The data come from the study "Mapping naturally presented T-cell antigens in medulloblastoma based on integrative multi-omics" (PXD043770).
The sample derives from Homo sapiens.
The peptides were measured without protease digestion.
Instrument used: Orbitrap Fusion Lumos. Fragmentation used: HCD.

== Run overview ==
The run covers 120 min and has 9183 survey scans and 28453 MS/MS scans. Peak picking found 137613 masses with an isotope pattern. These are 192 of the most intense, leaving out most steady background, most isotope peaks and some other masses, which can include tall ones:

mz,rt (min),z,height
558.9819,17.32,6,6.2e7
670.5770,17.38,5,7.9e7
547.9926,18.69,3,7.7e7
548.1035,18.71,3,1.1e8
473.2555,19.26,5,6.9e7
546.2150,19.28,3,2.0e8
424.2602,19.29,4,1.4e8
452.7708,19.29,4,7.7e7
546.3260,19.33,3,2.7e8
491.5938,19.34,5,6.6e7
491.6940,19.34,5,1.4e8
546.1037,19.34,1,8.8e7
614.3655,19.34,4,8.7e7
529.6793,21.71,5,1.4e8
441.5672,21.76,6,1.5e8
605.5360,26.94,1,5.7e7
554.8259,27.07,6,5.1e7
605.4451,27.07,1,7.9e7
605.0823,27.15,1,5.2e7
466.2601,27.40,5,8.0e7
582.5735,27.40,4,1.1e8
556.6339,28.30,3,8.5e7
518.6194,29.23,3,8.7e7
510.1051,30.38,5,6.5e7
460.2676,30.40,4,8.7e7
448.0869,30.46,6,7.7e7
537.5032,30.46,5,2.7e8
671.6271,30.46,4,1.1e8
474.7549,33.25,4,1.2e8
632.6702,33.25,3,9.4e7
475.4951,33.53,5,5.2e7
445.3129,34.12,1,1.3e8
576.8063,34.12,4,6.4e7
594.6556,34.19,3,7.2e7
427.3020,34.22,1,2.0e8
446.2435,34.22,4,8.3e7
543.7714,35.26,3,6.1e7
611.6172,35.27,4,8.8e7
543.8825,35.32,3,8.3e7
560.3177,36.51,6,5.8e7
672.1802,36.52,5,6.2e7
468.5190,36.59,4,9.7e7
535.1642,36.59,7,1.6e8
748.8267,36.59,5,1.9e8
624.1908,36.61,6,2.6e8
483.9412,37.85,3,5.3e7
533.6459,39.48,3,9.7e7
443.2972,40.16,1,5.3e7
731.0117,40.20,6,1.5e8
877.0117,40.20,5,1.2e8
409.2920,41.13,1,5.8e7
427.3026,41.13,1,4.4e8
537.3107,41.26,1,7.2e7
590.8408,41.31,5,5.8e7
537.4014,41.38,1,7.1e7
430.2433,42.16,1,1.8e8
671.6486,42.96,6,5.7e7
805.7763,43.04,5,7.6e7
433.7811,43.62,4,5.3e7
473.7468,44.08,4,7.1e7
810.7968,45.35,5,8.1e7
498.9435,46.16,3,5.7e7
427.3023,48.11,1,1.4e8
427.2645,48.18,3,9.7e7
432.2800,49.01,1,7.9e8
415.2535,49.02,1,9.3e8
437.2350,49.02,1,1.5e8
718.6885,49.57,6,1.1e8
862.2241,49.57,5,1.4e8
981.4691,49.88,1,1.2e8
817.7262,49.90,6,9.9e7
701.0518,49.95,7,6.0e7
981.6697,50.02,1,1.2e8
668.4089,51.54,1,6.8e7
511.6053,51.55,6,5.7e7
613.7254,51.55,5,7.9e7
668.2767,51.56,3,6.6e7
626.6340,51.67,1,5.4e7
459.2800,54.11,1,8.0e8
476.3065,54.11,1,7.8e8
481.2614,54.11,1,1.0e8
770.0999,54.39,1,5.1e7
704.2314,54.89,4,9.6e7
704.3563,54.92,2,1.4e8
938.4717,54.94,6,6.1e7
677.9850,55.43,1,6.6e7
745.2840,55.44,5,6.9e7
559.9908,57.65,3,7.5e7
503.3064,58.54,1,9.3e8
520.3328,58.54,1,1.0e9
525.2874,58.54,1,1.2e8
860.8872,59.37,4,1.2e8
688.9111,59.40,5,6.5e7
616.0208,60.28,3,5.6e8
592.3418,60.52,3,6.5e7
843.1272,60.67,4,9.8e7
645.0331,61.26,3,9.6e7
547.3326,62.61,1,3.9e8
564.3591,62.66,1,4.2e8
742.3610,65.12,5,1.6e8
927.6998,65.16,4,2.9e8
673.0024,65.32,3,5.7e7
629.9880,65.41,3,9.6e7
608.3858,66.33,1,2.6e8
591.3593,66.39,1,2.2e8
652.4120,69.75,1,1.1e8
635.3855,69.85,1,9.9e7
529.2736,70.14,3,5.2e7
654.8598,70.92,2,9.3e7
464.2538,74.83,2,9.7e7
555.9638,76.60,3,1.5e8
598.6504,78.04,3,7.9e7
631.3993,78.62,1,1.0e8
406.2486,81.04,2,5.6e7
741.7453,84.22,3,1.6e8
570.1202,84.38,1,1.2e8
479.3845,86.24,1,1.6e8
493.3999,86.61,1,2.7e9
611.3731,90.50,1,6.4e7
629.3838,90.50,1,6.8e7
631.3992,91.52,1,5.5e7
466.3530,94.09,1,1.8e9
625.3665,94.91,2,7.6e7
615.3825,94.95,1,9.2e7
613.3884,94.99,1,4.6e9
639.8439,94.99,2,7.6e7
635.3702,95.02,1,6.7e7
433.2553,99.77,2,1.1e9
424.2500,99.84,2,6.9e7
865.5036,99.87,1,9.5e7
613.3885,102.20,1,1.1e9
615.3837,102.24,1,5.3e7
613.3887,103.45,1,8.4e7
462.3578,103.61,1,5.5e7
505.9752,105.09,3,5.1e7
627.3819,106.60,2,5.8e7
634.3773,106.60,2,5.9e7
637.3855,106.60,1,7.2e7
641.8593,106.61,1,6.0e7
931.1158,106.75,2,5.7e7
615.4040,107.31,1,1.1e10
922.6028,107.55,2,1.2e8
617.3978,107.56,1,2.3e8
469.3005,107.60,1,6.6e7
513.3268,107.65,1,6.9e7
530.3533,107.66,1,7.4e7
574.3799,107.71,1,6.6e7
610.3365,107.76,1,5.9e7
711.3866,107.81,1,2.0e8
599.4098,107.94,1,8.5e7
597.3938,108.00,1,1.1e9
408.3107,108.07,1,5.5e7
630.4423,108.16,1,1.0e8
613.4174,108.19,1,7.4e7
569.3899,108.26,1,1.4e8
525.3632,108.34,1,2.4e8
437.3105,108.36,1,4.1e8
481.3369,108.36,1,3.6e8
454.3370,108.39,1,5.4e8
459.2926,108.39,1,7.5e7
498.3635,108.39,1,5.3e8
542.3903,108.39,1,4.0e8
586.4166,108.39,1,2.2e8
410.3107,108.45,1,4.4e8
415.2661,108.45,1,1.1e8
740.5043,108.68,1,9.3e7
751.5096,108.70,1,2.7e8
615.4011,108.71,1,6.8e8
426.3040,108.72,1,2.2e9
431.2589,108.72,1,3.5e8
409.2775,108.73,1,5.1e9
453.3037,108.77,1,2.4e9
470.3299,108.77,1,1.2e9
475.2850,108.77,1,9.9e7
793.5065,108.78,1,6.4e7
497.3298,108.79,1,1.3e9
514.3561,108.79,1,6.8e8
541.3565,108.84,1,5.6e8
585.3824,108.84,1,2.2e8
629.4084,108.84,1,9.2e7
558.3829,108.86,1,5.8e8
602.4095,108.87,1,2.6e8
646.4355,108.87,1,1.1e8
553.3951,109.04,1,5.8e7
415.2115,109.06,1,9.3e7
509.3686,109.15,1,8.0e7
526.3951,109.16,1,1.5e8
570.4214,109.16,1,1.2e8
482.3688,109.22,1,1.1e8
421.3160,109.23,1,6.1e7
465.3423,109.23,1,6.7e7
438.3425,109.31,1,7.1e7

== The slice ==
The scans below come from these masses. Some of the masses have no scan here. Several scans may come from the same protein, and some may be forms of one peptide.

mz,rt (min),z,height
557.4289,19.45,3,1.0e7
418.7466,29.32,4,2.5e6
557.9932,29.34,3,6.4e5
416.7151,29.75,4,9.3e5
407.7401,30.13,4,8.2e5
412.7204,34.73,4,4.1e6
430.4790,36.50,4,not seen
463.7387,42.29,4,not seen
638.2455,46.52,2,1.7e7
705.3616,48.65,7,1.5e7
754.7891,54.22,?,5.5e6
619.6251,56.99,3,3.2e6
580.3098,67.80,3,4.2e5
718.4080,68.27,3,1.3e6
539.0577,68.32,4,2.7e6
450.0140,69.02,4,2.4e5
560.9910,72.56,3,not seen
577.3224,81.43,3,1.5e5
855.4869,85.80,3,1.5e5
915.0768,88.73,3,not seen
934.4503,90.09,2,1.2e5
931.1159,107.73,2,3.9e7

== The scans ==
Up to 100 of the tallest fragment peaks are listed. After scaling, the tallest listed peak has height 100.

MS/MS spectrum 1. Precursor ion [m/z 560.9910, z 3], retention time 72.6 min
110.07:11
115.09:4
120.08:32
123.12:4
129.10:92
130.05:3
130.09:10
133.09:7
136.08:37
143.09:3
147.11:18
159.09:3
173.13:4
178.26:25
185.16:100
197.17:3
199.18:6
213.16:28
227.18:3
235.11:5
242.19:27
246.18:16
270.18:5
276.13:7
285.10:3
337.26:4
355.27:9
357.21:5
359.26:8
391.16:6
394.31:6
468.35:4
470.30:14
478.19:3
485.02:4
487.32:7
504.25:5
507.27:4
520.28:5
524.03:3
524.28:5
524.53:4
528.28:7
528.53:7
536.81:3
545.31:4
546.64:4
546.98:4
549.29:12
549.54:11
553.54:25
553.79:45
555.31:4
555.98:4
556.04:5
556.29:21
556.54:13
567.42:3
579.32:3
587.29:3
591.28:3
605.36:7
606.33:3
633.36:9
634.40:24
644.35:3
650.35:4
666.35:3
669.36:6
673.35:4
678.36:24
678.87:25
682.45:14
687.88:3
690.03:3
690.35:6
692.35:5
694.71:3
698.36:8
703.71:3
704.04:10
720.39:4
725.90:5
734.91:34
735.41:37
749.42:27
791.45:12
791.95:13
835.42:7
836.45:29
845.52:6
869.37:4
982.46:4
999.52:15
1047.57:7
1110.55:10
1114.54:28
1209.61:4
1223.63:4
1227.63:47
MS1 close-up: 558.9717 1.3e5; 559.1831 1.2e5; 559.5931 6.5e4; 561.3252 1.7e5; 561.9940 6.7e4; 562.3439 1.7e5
Ranked matches:
1. VILKLDYSDFQIVK, probability 99%
Source protein: Acylphosphatase-1 (ACYP1, P07311)
Identified fragments: 120.08 -> immonium F, 129.10 -> y1-H2O+, 130.09 -> y1-NH3+, 136.08 -> immonium Y, 147.11 -> y1+, 185.16 -> a2+, 199.18 -> internal IL-CO, 213.16 -> b2+, 227.18 -> internal IL, 242.19 -> internal LK, 246.18 -> y2+, 276.13 -> internal FQ, 355.27 -> internal ILK, 357.21 -> internal KLD, 359.26 -> y3+, 391.16 -> internal DFQ, 468.35 -> internal ILKL, 470.30 -> y4-NH3+, 478.19 -> internal SDFQ, 487.32 -> y4+, 504.25 -> internal DFQI, 520.28 -> internal KLDY, 555.31 -> precursor-NH3+++, 567.42 -> b5+, 634.40 -> y5+, 669.36 -> y11-H2O++, 678.36 -> y11++, 678.87 -> y11++ M+1, 682.45 -> b6+, 725.90 -> y12-H2O++, 734.91 -> y12++, 735.41 -> y12++ M+1, 749.42 -> y6+, 791.45 -> y13++, 791.95 -> y13++ M+1, 836.45 -> y7+, 845.52 -> b7+, 999.52 -> y8+, 1047.57 -> b9+, 1114.54 -> y9+, 1209.61 -> y10-H2O+, 1227.63 -> y10+

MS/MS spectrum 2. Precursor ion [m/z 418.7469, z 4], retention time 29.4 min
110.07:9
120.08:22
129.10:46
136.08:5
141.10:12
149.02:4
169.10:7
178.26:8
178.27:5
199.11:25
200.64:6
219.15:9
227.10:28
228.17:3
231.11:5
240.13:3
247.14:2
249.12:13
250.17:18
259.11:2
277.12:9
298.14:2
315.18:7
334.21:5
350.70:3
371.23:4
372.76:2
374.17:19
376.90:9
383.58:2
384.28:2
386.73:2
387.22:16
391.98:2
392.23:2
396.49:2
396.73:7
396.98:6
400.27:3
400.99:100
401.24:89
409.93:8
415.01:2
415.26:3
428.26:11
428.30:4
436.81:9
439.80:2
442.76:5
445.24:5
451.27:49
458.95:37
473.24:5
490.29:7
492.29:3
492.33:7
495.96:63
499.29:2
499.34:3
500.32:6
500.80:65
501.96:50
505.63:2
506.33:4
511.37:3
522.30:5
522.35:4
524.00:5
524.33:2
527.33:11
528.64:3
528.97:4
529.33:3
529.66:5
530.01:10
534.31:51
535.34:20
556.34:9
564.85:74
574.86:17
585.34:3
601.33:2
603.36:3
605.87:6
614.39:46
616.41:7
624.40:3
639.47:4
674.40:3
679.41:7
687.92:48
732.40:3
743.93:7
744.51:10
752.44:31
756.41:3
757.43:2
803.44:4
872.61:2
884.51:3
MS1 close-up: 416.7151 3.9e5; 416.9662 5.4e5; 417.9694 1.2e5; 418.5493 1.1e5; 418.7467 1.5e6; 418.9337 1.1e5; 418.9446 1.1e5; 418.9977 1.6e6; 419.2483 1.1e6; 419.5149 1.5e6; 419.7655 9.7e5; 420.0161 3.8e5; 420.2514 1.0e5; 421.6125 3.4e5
Ranked matches:
1. APEFVKVKGNLRRTG, probability 99%
Source protein: Protein FAM107B (FAM107B, Q9H098)
Identified fragments: 120.08 -> immonium F, 141.10 -> a2+, 169.10 -> b2+, 199.11 -> internal PE-CO, 219.15 -> internal FV-CO, 227.10 -> internal PE, 228.17 -> internal VK, 247.14 -> internal FV, 249.12 -> internal EF-CO, 259.11 -> internal EF-H2O, 277.12 -> internal EF, 298.14 -> b3+, 315.18 -> y3-H2O+, 334.21 -> y9+++, 374.17 -> internal PEF, 376.90 -> y10+++, 387.22 -> y7++, 400.99 -> y14++++, 401.24 -> y14++++ M+1, 409.93 -> y11+++, 442.76 -> y8-NH3++, 451.27 -> y8++, 458.95 -> y12+++, 473.24 -> internal PEFV, 492.29 -> y9-NH3++, 499.29 -> b13+++, 500.80 -> y9++, 501.96 -> y13+++, 534.31 -> y14+++, 556.34 -> y10-NH3++, 564.85 -> y10++, 585.34 -> y5-NH3+, 601.33 -> internal PEFVK, 605.87 -> y11-NH3++, 614.39 -> y11++, 679.41 -> y12-NH3++, 687.92 -> y12++, 743.93 -> y13-NH3++, 752.44 -> y13++, 756.41 -> y7-NH3+, 884.51 -> y8-NH3+
Likely interfering peptide: ASRIVFEKKLRIKS (4+, m/z 419.51): 428.26 -> b4+, 527.33 -> b5+, 616.41 -> y5+, 674.40 -> b6+, 744.51 -> y6+, 803.44 -> b7+, 872.61 -> y7+

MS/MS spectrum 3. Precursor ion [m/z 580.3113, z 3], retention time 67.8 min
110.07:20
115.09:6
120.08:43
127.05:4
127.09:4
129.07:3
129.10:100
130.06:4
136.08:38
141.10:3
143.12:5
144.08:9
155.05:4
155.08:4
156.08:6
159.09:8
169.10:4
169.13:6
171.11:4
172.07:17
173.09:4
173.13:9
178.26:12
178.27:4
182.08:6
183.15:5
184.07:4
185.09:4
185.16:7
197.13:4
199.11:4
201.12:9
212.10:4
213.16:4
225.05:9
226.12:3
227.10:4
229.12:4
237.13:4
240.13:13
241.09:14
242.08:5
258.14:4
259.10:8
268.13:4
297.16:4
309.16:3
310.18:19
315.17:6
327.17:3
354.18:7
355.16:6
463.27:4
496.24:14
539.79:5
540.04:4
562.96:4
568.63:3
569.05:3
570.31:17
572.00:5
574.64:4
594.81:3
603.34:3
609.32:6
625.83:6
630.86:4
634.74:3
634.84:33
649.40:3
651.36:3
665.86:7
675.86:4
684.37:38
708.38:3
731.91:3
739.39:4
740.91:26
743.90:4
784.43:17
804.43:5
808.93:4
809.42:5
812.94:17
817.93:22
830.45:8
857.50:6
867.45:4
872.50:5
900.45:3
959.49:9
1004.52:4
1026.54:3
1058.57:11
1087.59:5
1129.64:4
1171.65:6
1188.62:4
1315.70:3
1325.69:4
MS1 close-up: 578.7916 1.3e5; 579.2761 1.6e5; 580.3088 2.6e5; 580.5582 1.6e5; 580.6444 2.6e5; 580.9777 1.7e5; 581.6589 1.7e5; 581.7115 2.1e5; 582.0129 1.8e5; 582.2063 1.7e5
Ranked matches:
1. NGSLVEIRNFLGEKY, probability 99%
Source protein: Large ribosomal subunit protein uL6 (RPL9, P32969)
Identified fragments: 120.08 -> immonium F, 136.08 -> immonium Y, 143.12 -> internal LG-CO, 144.08 -> a2+, 155.05 -> b2-NH3+, 171.11 -> internal LG, 172.07 -> b2+, 173.13 -> internal SL-CO, 182.08 -> y1+, 185.16 -> internal LV-CO, 201.12 -> internal SL, 213.16 -> internal LV, 229.12 -> internal VE, 240.13 -> internal EK-H2O, 241.09 -> b3-H2O+, 242.08 -> b3-NH3+, 258.14 -> internal EK, 259.10 -> b3+, 297.16 -> internal GEK-H2O, 310.18 -> y2+, 315.17 -> internal GEK, 354.18 -> b4-H2O+, 355.16 -> b4-NH3+, 496.24 -> y4+, 570.31 -> y9++, 609.32 -> y5+, 625.83 -> y10-H2O++, 634.84 -> y10++, 675.86 -> y11-NH3++, 684.37 -> y11++, 731.91 -> y12-H2O++, 740.91 -> y12++, 784.43 -> y13++, 804.43 -> y14-NH3++, 812.94 -> y14++, 1026.54 -> y8+

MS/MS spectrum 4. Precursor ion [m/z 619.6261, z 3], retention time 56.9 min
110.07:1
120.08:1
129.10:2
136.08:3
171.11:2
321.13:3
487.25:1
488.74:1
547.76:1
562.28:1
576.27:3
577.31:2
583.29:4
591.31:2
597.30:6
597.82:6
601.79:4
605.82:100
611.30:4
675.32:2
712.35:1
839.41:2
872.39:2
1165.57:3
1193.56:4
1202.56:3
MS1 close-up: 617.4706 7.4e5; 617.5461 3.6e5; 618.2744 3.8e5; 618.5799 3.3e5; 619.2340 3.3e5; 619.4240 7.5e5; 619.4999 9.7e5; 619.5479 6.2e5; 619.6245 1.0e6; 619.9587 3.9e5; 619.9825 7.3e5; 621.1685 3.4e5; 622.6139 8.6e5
Ranked matches:
1. IGSSYFPEHGYFRAPE, probability 90%
Source protein: Multimerin-2 (MMRN2, Q9H8L6)
Identified fragments: 110.07 -> immonium H, 120.08 -> immonium F, 136.08 -> immonium Y, 171.11 -> b2+, 488.74 -> y8++, 601.79 -> y10++, 675.32 -> y11++, 839.41 -> y7+, 872.39 -> y15++, 1202.56 -> y10+

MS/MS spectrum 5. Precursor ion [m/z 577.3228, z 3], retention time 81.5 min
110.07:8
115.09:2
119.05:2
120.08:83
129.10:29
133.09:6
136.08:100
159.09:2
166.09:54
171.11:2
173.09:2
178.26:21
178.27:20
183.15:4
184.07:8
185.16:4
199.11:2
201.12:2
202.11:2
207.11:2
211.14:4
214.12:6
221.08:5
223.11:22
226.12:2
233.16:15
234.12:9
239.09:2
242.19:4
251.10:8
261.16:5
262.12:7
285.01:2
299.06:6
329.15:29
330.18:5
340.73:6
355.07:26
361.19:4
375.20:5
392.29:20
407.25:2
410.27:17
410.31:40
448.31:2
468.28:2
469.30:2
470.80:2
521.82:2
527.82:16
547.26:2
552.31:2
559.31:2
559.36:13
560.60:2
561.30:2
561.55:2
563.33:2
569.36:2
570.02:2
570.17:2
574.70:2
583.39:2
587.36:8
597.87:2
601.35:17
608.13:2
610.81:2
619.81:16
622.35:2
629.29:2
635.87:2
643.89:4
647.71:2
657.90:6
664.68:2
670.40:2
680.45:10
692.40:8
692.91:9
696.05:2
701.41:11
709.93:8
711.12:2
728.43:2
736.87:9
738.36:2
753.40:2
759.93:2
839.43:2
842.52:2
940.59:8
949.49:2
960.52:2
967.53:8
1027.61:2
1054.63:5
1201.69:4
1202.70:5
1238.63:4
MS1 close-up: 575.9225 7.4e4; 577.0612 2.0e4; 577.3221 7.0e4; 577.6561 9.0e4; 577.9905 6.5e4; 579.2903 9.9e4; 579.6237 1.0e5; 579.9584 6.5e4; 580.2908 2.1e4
Ranked matches:
1. IKKAGTELVNFLSYF, probability 99%
Source protein: Apolipoprotein A-II (APOA2, P02652)
Identified fragments: 120.08 -> immonium F, 136.08 -> immonium Y, 166.09 -> y1+, 201.12 -> internal LS, 214.12 -> internal VN, 223.11 -> internal SY-CO, 233.16 -> internal FL-CO, 234.12 -> internal NF-CO, 242.19 -> b2+, 251.10 -> internal SY, 261.16 -> internal FL, 262.12 -> internal NF, 329.15 -> y2+, 361.19 -> internal VNF, 375.20 -> internal NFL, 470.80 -> b9++, 527.82 -> b10++, 601.35 -> b11++, 657.90 -> b12++, 692.40 -> b13-H2O++, 692.91 -> b13-H2O++ M+1, 701.41 -> b13++, 728.43 -> b7+, 940.59 -> b9+, 1054.63 -> b10+, 1201.69 -> b11+, 1202.70 -> b11+ M+1

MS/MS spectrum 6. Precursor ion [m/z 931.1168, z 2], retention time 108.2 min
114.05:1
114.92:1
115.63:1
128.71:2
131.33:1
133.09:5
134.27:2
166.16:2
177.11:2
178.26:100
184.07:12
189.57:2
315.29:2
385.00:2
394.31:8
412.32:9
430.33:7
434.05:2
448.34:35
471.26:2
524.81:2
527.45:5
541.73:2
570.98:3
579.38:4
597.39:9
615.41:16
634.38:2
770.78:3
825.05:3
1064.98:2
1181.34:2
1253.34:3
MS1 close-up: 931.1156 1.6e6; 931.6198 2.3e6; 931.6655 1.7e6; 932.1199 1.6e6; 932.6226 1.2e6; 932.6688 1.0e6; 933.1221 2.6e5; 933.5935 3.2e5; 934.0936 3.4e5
Ranked matches: no peptide assigned

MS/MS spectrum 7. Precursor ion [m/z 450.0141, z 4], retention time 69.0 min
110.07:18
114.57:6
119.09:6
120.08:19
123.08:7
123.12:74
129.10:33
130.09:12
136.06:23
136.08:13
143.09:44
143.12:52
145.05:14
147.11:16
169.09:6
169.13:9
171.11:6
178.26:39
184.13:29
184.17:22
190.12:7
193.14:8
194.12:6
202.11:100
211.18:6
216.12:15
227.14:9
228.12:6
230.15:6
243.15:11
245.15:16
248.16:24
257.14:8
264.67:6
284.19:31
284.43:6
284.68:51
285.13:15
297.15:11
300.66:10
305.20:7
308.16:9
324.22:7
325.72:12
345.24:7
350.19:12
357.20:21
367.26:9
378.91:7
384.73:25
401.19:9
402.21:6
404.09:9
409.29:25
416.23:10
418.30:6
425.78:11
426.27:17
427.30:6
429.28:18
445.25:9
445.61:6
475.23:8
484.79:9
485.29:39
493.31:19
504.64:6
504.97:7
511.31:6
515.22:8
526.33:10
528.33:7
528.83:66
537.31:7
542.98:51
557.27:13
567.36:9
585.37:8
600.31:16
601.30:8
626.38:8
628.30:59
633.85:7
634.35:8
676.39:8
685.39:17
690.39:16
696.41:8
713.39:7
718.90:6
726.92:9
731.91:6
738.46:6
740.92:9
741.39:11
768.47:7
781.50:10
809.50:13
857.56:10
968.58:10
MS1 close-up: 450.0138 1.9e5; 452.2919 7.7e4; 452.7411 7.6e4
Ranked matches:
1. GIDRDAIAQAVRGLITK, probability 99%
Source protein: Transketolase (TKT, P29401)
Identified fragments: 129.10 -> y1-H2O+, 130.09 -> y1-NH3+, 143.12 -> a2+, 147.11 -> y1+, 171.11 -> b2+, 230.15 -> y2-H2O+, 248.16 -> y2+, 429.28 -> y8++, 484.79 -> y9-NH3++, 493.31 -> y9++, 504.64 -> y14+++, 504.97 -> y14+++ M+1, 528.83 -> y10++, 542.98 -> y15+++, 557.27 -> b5+, 585.37 -> y11++, 600.31 -> a6+, 628.30 -> b6+, 633.85 -> b12++, 634.35 -> b12++ M+1, 713.39 -> a7+, 718.90 -> b14++, 741.39 -> b7+, 857.56 -> y8+

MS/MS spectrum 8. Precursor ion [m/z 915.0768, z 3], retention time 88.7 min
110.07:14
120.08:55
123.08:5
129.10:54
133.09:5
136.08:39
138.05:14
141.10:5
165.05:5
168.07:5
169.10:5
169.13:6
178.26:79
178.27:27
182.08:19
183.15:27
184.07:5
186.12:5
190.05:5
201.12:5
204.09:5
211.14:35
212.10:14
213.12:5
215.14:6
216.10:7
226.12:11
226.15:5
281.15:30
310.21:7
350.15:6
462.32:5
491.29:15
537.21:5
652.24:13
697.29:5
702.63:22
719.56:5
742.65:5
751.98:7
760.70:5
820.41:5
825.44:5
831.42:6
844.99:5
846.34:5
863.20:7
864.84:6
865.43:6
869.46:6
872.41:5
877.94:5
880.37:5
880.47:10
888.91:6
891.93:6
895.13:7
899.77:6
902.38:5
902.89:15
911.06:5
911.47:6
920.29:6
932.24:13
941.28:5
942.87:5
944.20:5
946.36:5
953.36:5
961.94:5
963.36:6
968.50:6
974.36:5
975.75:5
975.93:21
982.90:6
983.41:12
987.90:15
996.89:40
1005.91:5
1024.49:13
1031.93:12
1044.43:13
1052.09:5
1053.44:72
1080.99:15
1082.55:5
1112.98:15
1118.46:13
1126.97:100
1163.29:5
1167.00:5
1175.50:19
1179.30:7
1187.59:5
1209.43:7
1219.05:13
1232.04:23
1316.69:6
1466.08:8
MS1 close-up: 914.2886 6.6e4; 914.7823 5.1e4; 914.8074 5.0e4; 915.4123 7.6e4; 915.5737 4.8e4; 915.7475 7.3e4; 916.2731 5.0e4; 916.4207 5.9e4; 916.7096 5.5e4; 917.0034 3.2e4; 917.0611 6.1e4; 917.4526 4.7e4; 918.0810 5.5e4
Ranked matches:
1. (ac)-MEPHDSSHMDSEFRYTLFPIVY, probability 99%
Source protein: Platelet-activating factor receptor (PTAFR, P25105)
Identified fragments: 110.07 -> immonium H, 120.08 -> immonium F, 136.08 -> immonium Y, 182.08 -> y1+, 183.15 -> internal PI-CO, 211.14 -> internal PI, 215.14 -> internal TL, 281.15 -> y2+, 310.21 -> internal PIV, 350.15 -> internal PHD, 491.29 -> y4+, 537.21 -> b4+, 652.24 -> b5+, 864.84 -> b14++, 963.36 -> b8+, 987.90 -> b16-H2O++, 996.89 -> b16++, 1044.43 -> b17-H2O++, 1053.44 -> b17++, 1118.46 -> b18-NH3++, 1126.97 -> b18++, 1175.50 -> b19++, 1209.43 -> b10+, 1232.04 -> b20++

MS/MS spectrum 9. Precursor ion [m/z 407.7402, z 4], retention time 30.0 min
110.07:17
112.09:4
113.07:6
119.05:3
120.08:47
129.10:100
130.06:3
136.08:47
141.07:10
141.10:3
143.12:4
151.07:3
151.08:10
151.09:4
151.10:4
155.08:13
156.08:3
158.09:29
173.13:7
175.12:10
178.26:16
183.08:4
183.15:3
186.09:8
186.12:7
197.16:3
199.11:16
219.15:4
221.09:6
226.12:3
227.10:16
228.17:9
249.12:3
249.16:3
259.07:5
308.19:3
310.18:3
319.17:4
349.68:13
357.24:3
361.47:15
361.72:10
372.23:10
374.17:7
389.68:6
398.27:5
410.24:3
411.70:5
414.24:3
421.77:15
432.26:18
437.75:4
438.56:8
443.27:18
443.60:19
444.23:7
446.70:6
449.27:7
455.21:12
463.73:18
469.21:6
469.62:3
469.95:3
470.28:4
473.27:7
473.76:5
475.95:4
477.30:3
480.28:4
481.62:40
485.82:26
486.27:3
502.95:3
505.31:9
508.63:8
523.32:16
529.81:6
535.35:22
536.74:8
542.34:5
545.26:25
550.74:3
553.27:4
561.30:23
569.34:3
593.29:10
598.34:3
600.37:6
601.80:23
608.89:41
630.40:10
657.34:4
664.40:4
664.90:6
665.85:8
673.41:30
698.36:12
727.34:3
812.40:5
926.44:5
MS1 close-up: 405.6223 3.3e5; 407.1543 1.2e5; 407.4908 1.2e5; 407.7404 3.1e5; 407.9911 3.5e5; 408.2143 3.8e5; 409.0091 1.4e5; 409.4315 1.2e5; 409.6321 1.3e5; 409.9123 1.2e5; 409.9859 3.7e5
Ranked matches:
1. NAPEFVKVKGNLRR, probability 99%
Source protein: Protein FAM107B (FAM107B, Q9H098)
Identified fragments: 112.09 -> immonium R-NH3, 120.08 -> immonium F, 158.09 -> a2+, 175.12 -> y1+, 186.09 -> b2+, 308.19 -> y5++, 357.24 -> y9+++, 361.47 -> y12++++, 361.72 -> y12++++ M+1, 372.23 -> y6++, 374.17 -> internal PEF, 421.77 -> y7++, 449.27 -> y11+++, 477.30 -> y8-NH3++, 481.62 -> y12+++, 485.82 -> y8++, 535.35 -> y9++, 598.34 -> y5-NH3+, 600.37 -> y10-NH3++, 608.89 -> y10++, 664.40 -> y11-H2O++, 664.90 -> y11-H2O++ M+1, 673.41 -> y11++
Likely interfering peptide: EAVKLYNNHEIRSG (4+, m/z 408.21): 319.17 -> y3+, 432.26 -> y4+, 561.30 -> y5+, 698.36 -> y6+, 812.40 -> y7+, 926.44 -> y8+

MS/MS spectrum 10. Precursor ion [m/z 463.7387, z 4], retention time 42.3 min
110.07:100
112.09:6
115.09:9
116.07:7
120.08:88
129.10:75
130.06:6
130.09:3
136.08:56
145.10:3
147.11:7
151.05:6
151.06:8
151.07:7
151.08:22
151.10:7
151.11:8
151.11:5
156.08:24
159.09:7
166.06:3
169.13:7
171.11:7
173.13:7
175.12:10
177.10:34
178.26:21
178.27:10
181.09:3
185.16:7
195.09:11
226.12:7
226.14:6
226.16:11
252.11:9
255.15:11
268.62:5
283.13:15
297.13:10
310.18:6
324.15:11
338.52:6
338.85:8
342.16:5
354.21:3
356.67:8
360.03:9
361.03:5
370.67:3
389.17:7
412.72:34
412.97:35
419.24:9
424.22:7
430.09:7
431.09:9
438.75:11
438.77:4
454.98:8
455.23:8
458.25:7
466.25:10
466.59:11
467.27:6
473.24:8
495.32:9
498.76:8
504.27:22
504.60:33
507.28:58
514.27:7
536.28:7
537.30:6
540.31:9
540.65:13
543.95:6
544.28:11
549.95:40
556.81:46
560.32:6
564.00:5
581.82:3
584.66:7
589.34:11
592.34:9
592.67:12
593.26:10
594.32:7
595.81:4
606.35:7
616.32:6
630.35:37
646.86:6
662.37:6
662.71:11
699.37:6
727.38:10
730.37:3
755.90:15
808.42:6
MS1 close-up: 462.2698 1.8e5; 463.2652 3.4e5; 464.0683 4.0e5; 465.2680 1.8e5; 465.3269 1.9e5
Ranked matches:
1. GFHGGHFVHMRGLPFR, probability 99%
Source protein: Heterogeneous nuclear ribonucleoprotein H3 (HNRNPH3, P31942)
Identified fragments: 110.07 -> immonium H, 112.09 -> immonium R-NH3, 120.08 -> immonium F, 171.11 -> internal GL, 175.12 -> y1+, 177.10 -> a2+, 195.09 -> internal HG, 252.11 -> internal HGG, 297.13 -> b6++, 324.15 -> b3-H2O+, 338.52 -> y8+++, 342.16 -> b3+, 370.67 -> b7++, 389.17 -> internal HGGH, 412.72 -> y14++++, 412.97 -> y14++++ M+1, 419.24 -> y3+, 438.75 -> y7++, 458.25 -> internal MRGL, 466.25 -> y11+++, 466.59 -> y11+++ M+1, 498.76 -> y8-NH3++, 504.27 -> y13+++, 504.60 -> y13+++ M+1, 507.28 -> y8++, 549.95 -> y14+++, 556.81 -> y9++, 589.34 -> y5+, 593.26 -> b6+, 630.35 -> y10++, 727.38 -> y12++, 755.90 -> y13++
Likely interfering peptide: TPKPKRPAILTYHDVGLNYK (5+, m/z 463.06): 147.11 -> y1+, 310.18 -> y2+, 424.22 -> y3+, 537.30 -> y4+, 594.32 -> y5+, 808.42 -> y7+

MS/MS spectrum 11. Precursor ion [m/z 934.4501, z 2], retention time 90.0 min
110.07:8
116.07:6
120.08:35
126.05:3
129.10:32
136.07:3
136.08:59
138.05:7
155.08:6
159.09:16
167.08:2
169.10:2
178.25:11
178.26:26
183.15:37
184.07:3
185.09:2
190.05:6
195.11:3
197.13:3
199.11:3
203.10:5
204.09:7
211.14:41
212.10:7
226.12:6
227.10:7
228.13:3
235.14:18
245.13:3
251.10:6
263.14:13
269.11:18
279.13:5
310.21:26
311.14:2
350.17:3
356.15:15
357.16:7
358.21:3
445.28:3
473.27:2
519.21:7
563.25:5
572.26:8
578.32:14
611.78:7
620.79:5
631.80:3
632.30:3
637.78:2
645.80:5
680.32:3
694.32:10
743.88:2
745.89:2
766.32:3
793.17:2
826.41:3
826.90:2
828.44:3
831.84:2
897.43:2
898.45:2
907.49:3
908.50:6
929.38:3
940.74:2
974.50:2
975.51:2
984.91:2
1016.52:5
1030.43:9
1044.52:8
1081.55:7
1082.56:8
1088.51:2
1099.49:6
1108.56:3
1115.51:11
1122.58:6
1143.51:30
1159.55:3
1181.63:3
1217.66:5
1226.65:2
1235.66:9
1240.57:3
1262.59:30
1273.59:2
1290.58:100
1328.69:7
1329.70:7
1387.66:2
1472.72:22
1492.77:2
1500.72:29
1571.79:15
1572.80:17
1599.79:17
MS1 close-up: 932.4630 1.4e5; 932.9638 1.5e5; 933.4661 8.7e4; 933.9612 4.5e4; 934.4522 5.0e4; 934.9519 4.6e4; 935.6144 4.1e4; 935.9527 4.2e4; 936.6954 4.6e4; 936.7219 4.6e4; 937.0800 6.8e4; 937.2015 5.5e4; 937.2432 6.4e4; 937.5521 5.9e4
Ranked matches:
1. MDSEFRYTLFPIVYS, probability 99%
Source protein: Platelet-activating factor receptor (PTAFR, P25105)
Identified fragments: 120.08 -> immonium F, 136.08 -> immonium Y, 251.10 -> y2-H2O+, 269.11 -> y2+, 310.21 -> internal PIV, 350.17 -> y3-H2O+, 358.21 -> internal LFP, 473.27 -> internal PIVY, 563.25 -> b9-H2O++, 572.26 -> b9++, 578.32 -> y5+, 645.80 -> b10++, 694.32 -> b11++, 766.32 -> b6+, 929.38 -> b7+, 1030.43 -> b8+, 1115.51 -> a9+, 1143.51 -> b9+, 1262.59 -> a10+, 1290.58 -> b10+, 1472.72 -> a12+, 1500.72 -> b12+, 1571.79 -> a13+, 1572.80 -> a13+ M+1, 1599.79 -> b13+

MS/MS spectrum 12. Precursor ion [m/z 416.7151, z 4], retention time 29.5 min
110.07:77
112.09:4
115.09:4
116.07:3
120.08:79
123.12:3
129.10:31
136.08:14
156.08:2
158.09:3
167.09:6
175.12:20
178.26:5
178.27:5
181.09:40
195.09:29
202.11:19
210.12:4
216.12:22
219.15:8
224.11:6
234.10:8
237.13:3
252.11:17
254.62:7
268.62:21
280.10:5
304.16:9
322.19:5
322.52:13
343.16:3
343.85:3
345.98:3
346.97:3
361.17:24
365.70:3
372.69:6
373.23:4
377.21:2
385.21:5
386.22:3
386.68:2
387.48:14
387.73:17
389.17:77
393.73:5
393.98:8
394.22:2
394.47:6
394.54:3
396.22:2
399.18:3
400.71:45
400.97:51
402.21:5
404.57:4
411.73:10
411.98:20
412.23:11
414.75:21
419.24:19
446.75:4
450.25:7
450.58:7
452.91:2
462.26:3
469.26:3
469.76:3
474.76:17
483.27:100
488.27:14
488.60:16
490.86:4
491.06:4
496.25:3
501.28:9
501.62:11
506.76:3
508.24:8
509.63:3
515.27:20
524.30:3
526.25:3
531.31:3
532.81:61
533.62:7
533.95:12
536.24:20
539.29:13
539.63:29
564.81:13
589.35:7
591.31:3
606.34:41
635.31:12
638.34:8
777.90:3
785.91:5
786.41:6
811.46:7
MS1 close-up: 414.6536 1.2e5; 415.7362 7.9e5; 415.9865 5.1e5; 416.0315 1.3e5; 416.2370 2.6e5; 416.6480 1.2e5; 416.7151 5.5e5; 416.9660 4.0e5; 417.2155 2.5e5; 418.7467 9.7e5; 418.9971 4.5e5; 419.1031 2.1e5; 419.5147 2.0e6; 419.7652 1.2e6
Compared with scan 10, the neutral mass is about 188.09 Da lighter. Shared peaks include that scan's y1+, y3+ and y5+.
Ranked matches:
1. HGGHFVHM(ox)RGLPFR, probability 99%
Source protein: Heterogeneous nuclear ribonucleoprotein H3 (HNRNPH3, P31942)
Identified fragments: 110.07 -> immonium H, 112.09 -> immonium R-NH3, 120.08 -> immonium F, 158.09 -> y1-NH3+, 167.09 -> a2+, 175.12 -> y1+, 195.09 -> b2+, 210.12 -> y3++, 224.11 -> a3+, 234.10 -> b3-H2O+, 252.11 -> b3+, 268.62 -> b5++, 322.19 -> y2+, 343.85 -> y8+++, 361.17 -> a4+, 373.23 -> y6++, 386.68 -> b7++, 389.17 -> b4+, 399.18 -> internal GGHF, 400.71 -> precursor-CH4SO++++, 400.97 -> precursor-CH4SO++++ M+1, 402.21 -> y3-NH3+, 414.75 -> y7-CH4SO++, 419.24 -> y3+, 446.75 -> y7++, 483.27 -> y8-CH4SO++, 506.76 -> y8-NH3++, 508.24 -> a5+, 515.27 -> y8++, 532.81 -> y9-CH4SO++, 536.24 -> b5+, 564.81 -> y9++, 589.35 -> y5+, 606.34 -> y10-CH4SO++, 635.31 -> b6+, 638.34 -> y10++

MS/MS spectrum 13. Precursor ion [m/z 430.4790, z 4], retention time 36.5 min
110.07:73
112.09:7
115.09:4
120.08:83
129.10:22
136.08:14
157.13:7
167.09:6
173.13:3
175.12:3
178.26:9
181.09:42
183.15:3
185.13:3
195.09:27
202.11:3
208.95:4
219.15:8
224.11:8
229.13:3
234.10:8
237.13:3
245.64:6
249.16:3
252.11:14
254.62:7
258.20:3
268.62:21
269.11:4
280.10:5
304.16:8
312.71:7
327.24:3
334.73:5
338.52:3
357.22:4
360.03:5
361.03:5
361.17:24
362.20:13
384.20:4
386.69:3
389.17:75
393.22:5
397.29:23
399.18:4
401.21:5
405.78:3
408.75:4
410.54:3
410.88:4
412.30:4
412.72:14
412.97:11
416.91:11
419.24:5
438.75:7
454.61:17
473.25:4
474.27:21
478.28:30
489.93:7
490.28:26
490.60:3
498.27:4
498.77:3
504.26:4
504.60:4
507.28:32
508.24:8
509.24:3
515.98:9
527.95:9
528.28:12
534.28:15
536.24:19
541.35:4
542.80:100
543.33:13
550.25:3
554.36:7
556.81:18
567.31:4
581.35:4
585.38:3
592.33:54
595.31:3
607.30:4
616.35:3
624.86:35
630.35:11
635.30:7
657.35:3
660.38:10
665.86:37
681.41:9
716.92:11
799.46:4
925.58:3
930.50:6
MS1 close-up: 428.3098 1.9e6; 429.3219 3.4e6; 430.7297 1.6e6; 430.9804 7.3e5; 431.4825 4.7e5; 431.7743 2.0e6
Compared with scan 12, this peptide measures about 55.06 Da heavier. The peaks in common include scan 12's b2+, b3+, b4+, b5+, b5++, b6+ and b7++. Shifted by that mass, divided by the ion's charge: that scan's y7++ to 474.27 (y8++ here), y8++ to 542.80 (y9++ here), y8+++ to 362.20 (y9+++ here), y9++ to 592.33 (y10++ here), y10++ to 665.86 (y11++ here).
Ranked matches:
1. HGGHFVHMRGLPFRA, probability 90%
Source protein: Heterogeneous nuclear ribonucleoprotein H3 (HNRNPH3, P31942)
Identified fragments: 110.07 -> immonium H, 112.09 -> immonium R-NH3, 120.08 -> immonium F, 167.09 -> a2+, 195.09 -> b2+, 224.11 -> a3+, 229.13 -> y2-NH3+, 234.10 -> b3-H2O+, 237.13 -> internal VH, 245.64 -> y4++, 252.11 -> b3+, 268.62 -> b5++, 269.11 -> internal HM, 361.17 -> a4+, 362.20 -> y9+++, 384.20 -> internal HFV, 386.69 -> b7++, 389.17 -> b4+, 393.22 -> y3+, 399.18 -> internal GGHF, 408.75 -> y7++, 410.54 -> b11+++, 410.88 -> b11+++ M+1, 473.25 -> y4-NH3+, 474.27 -> y8++, 489.93 -> y12+++, 490.28 -> y4+, 508.24 -> a5+, 527.95 -> y14+++, 528.28 -> y14+++ M+1, 534.28 -> y9-NH3++, 536.24 -> b5+, 542.80 -> y9++, 550.25 -> b10-NH3++, 592.33 -> y10++, 635.30 -> b6+, 657.35 -> y11-NH3++, 660.38 -> y6+, 665.86 -> y11++, 799.46 -> y7-NH3+, 930.50 -> y8-NH3+

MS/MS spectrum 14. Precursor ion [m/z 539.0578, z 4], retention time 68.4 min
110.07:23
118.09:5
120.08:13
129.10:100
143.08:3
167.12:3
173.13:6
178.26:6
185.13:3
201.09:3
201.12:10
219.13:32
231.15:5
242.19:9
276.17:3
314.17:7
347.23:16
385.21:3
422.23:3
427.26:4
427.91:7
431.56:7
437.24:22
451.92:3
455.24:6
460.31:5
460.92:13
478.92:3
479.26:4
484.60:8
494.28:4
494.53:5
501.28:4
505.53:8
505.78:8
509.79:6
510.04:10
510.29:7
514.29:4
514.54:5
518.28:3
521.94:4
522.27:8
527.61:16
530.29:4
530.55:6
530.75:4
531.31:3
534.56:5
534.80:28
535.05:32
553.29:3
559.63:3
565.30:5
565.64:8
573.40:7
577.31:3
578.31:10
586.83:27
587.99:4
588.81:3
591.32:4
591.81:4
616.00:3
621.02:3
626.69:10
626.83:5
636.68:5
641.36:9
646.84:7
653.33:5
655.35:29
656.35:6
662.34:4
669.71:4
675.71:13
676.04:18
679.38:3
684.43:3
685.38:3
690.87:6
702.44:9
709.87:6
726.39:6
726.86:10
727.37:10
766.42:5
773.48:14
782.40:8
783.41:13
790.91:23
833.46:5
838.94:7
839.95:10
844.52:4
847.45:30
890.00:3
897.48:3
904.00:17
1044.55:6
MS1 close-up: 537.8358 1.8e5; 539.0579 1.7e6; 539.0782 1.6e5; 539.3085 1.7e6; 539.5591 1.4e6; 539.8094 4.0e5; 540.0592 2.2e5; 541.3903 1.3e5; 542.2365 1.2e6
Ranked matches:
1. KFGEEIARLQHAAELIKTV, probability 99%
Source protein: Programmed cell death 6-interacting protein (PDCD6IP, Q8WUM4)
Identified fragments: 110.07 -> immonium H, 118.09 -> y1+, 120.08 -> immonium F, 143.08 -> internal AA, 185.13 -> internal IA, 201.09 -> internal AE, 201.12 -> y2-H2O+, 219.13 -> y2+, 242.19 -> internal IK, 276.17 -> b2+, 314.17 -> internal EIA, 347.23 -> y3+, 385.21 -> internal AAEL, 427.26 -> internal AELI, 437.24 -> b11+++, 460.31 -> y4+, 460.92 -> b12+++, 484.60 -> b13+++, 527.61 -> b14+++, 534.56 -> precursor-H2O++++, 534.80 -> precursor-NH3++++, 535.05 -> precursor-NH3++++ M+1, 565.30 -> b15+++, 565.64 -> b15+++ M+1, 573.40 -> y5+, 578.31 -> b10-NH3++, 586.83 -> b10++, 626.69 -> y17+++, 646.84 -> b11-NH3++, 655.35 -> b11++, 675.71 -> y18+++, 676.04 -> y18+++ M+1, 679.38 -> b18+++, 684.43 -> y6-H2O+, 690.87 -> b12++, 702.44 -> y6+, 726.39 -> b13++, 773.48 -> y7+, 782.40 -> b14-NH3++, 790.91 -> b14++, 838.94 -> b15-NH3++, 844.52 -> y8+, 847.45 -> b15++, 904.00 -> b16++

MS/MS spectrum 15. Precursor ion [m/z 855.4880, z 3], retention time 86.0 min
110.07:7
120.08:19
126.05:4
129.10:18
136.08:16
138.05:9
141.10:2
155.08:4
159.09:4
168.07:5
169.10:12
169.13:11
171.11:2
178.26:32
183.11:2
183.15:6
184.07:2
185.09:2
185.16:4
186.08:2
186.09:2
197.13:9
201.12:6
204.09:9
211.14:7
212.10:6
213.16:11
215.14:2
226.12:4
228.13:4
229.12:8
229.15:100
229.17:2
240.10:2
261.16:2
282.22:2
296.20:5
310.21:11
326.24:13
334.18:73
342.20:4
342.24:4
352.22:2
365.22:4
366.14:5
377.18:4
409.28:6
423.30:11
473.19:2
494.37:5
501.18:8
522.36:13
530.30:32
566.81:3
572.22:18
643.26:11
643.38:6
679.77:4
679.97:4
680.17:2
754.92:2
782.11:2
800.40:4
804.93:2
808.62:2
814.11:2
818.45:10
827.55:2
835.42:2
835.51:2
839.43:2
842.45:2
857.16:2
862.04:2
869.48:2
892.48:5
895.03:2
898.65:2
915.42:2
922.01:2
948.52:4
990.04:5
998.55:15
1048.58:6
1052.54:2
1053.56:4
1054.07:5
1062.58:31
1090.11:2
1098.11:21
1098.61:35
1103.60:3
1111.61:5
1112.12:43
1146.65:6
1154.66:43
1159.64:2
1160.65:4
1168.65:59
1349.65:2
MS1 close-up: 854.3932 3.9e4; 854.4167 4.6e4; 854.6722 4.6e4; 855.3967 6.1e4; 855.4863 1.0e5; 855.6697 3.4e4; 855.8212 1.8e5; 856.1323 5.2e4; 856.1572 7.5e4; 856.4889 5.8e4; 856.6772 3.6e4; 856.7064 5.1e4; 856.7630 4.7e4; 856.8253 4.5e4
Ranked matches:
1. EVIFPERIPQTSRTVLEQVLPI, probability 80%
Source protein: DnaJ homolog subfamily B member 1 (DNAJB1, P25685), if the peptide is right
Identified fragments: 120.08 -> immonium F, 201.12 -> a2+, 211.14 -> y2-H2O+, 229.12 -> b2+, 229.15 -> y2+, 310.21 -> internal VLP, 342.20 -> b3+, 342.24 -> y3+, 423.30 -> y4-H2O+, 990.04 -> b17-NH3++, 998.55 -> b17++, 1054.07 -> b18-NH3++, 1062.58 -> b18++, 1103.60 -> b19-NH3++, 1112.12 -> b19++, 1159.64 -> b20-H2O++, 1168.65 -> b20++

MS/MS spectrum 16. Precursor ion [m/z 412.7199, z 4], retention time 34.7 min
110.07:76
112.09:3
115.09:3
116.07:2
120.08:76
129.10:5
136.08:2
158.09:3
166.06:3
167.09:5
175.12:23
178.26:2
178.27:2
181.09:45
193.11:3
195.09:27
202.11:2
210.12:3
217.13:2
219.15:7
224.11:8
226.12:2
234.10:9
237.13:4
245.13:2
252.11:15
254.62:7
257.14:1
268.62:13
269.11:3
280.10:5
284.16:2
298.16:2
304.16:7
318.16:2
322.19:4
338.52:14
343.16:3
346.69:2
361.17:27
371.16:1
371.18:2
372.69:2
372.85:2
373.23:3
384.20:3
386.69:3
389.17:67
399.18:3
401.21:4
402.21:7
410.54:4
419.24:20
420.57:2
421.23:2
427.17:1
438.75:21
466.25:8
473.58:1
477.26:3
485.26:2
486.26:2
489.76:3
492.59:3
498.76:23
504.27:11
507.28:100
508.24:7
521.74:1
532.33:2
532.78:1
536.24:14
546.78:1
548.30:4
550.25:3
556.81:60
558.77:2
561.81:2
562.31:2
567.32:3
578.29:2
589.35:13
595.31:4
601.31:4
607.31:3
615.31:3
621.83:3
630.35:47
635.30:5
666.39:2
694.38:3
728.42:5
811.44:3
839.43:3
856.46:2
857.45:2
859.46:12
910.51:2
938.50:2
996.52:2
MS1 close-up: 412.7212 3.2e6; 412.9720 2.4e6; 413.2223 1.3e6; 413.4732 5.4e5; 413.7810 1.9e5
Compared with scan 12, this peptide measures about 15.98 Da lighter. Recurring here: that scan's b6+, b7++, y1+, y2+, y3+, y3++, y5+ and y6++. Shifted by that mass, divided by the ion's charge: that scan's y7++ to 438.75, y8++ to 507.28, y8+++ to 338.52, y9++ to 556.81, y10++ to 630.35.
Ranked matches:
1. HGGHFVHMRGLPFR, probability 90%
Source protein: Heterogeneous nuclear ribonucleoprotein H3 (HNRNPH3, P31942)
Identified fragments: 110.07 -> immonium H, 112.09 -> immonium R-NH3, 120.08 -> immonium F, 158.09 -> y1-NH3+, 167.09 -> a2+, 175.12 -> y1+, 195.09 -> b2+, 210.12 -> y3++, 217.13 -> internal PF-CO, 224.11 -> a3+, 234.10 -> b3-H2O+, 237.13 -> internal VH, 245.13 -> internal PF, 252.11 -> b3+, 268.62 -> b5++, 269.11 -> internal HM, 318.16 -> b6++, 322.19 -> y2+, 338.52 -> y8+++, 361.17 -> a4+, 371.16 -> b4-H2O+, 372.85 -> b10+++, 373.23 -> y6++, 384.20 -> internal HFV, 386.69 -> b7++, 389.17 -> b4+, 399.18 -> internal GGHF, 402.21 -> y3-NH3+, 410.54 -> b11+++, 419.24 -> y3+, 420.57 -> y10+++, 438.75 -> y7++, 466.25 -> y11+++, 485.26 -> y12+++, 498.76 -> y8-NH3++, 504.27 -> y13+++, 507.28 -> y8++, 508.24 -> a5+, 521.74 -> b9-NH3++, 532.33 -> y4+, 536.24 -> b5+, 548.30 -> y9-NH3++, 550.25 -> b10-NH3++, 556.81 -> y9++, 558.77 -> b10++, 589.35 -> y5+, 607.31 -> a6+, 615.31 -> b11++, 621.83 -> y10-NH3++, 630.35 -> y10++, 635.30 -> b6+, 728.42 -> y6-NH3+, 859.46 -> y7-NH3+, 996.52 -> y8-NH3+

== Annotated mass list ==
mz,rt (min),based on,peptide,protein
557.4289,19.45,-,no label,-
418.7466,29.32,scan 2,APEFVKVKGNLRRTG,FAM107B
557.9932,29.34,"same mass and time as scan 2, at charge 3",APEFVKVKGNLRRTG,FAM107B
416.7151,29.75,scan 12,HGGHFVHM(ox)RGLPFR,HNRNPH3
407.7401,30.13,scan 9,NAPEFVKVKGNLRR,FAM107B
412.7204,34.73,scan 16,HGGHFVHMRGLPFR,HNRNPH3
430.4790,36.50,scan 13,HGGHFVHMRGLPFRA,HNRNPH3
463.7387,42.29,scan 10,GFHGGHFVHMRGLPFR,HNRNPH3
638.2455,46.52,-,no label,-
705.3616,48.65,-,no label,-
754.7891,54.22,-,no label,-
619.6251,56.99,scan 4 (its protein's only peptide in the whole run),IGSSYFPEHGYFRAPE,MMRN2 (rests on one peptide)
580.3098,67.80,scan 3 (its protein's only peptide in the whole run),NGSLVEIRNFLGEKY,RPL9 (rests on one peptide)
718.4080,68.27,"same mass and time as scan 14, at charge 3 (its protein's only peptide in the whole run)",KFGEEIARLQHAAELIKTV,PDCD6IP (rests on one peptide)
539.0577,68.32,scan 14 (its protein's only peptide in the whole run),KFGEEIARLQHAAELIKTV,PDCD6IP (rests on one peptide)
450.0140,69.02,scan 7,GIDRDAIAQAVRGLITK,TKT
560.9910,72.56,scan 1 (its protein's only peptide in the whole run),VILKLDYSDFQIVK,ACYP1 (rests on one peptide)
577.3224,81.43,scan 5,IKKAGTELVNFLSYF,APOA2
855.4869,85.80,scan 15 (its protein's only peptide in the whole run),EVIFPERIPQTSRTVLEQVLPI (uncertain),"DNAJB1, if the peptide is right (rests on one peptide)"
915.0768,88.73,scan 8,(ac)-MEPHDSSHMDSEFRYTLFPIVY,PTAFR
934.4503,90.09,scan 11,MDSEFRYTLFPIVYS,PTAFR
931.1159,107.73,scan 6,no label,-

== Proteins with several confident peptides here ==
- Scans 2 and 9: 2 peptides of Protein FAM107B (FAM107B, Q9H098). These scans cover residues 107-122 of its 131 residues.
- Scans 8 and 11: 2 peptides of Platelet-activating factor receptor (PTAFR, P25105). These scans cover residues 1-23 of its 342 residues.
- Scans 10, 12, 13 and 16: 3 peptides of Heterogeneous nuclear ribonucleoprotein H3 (HNRNPH3, P31942). These scans cover residues 190-206 of its 346 residues.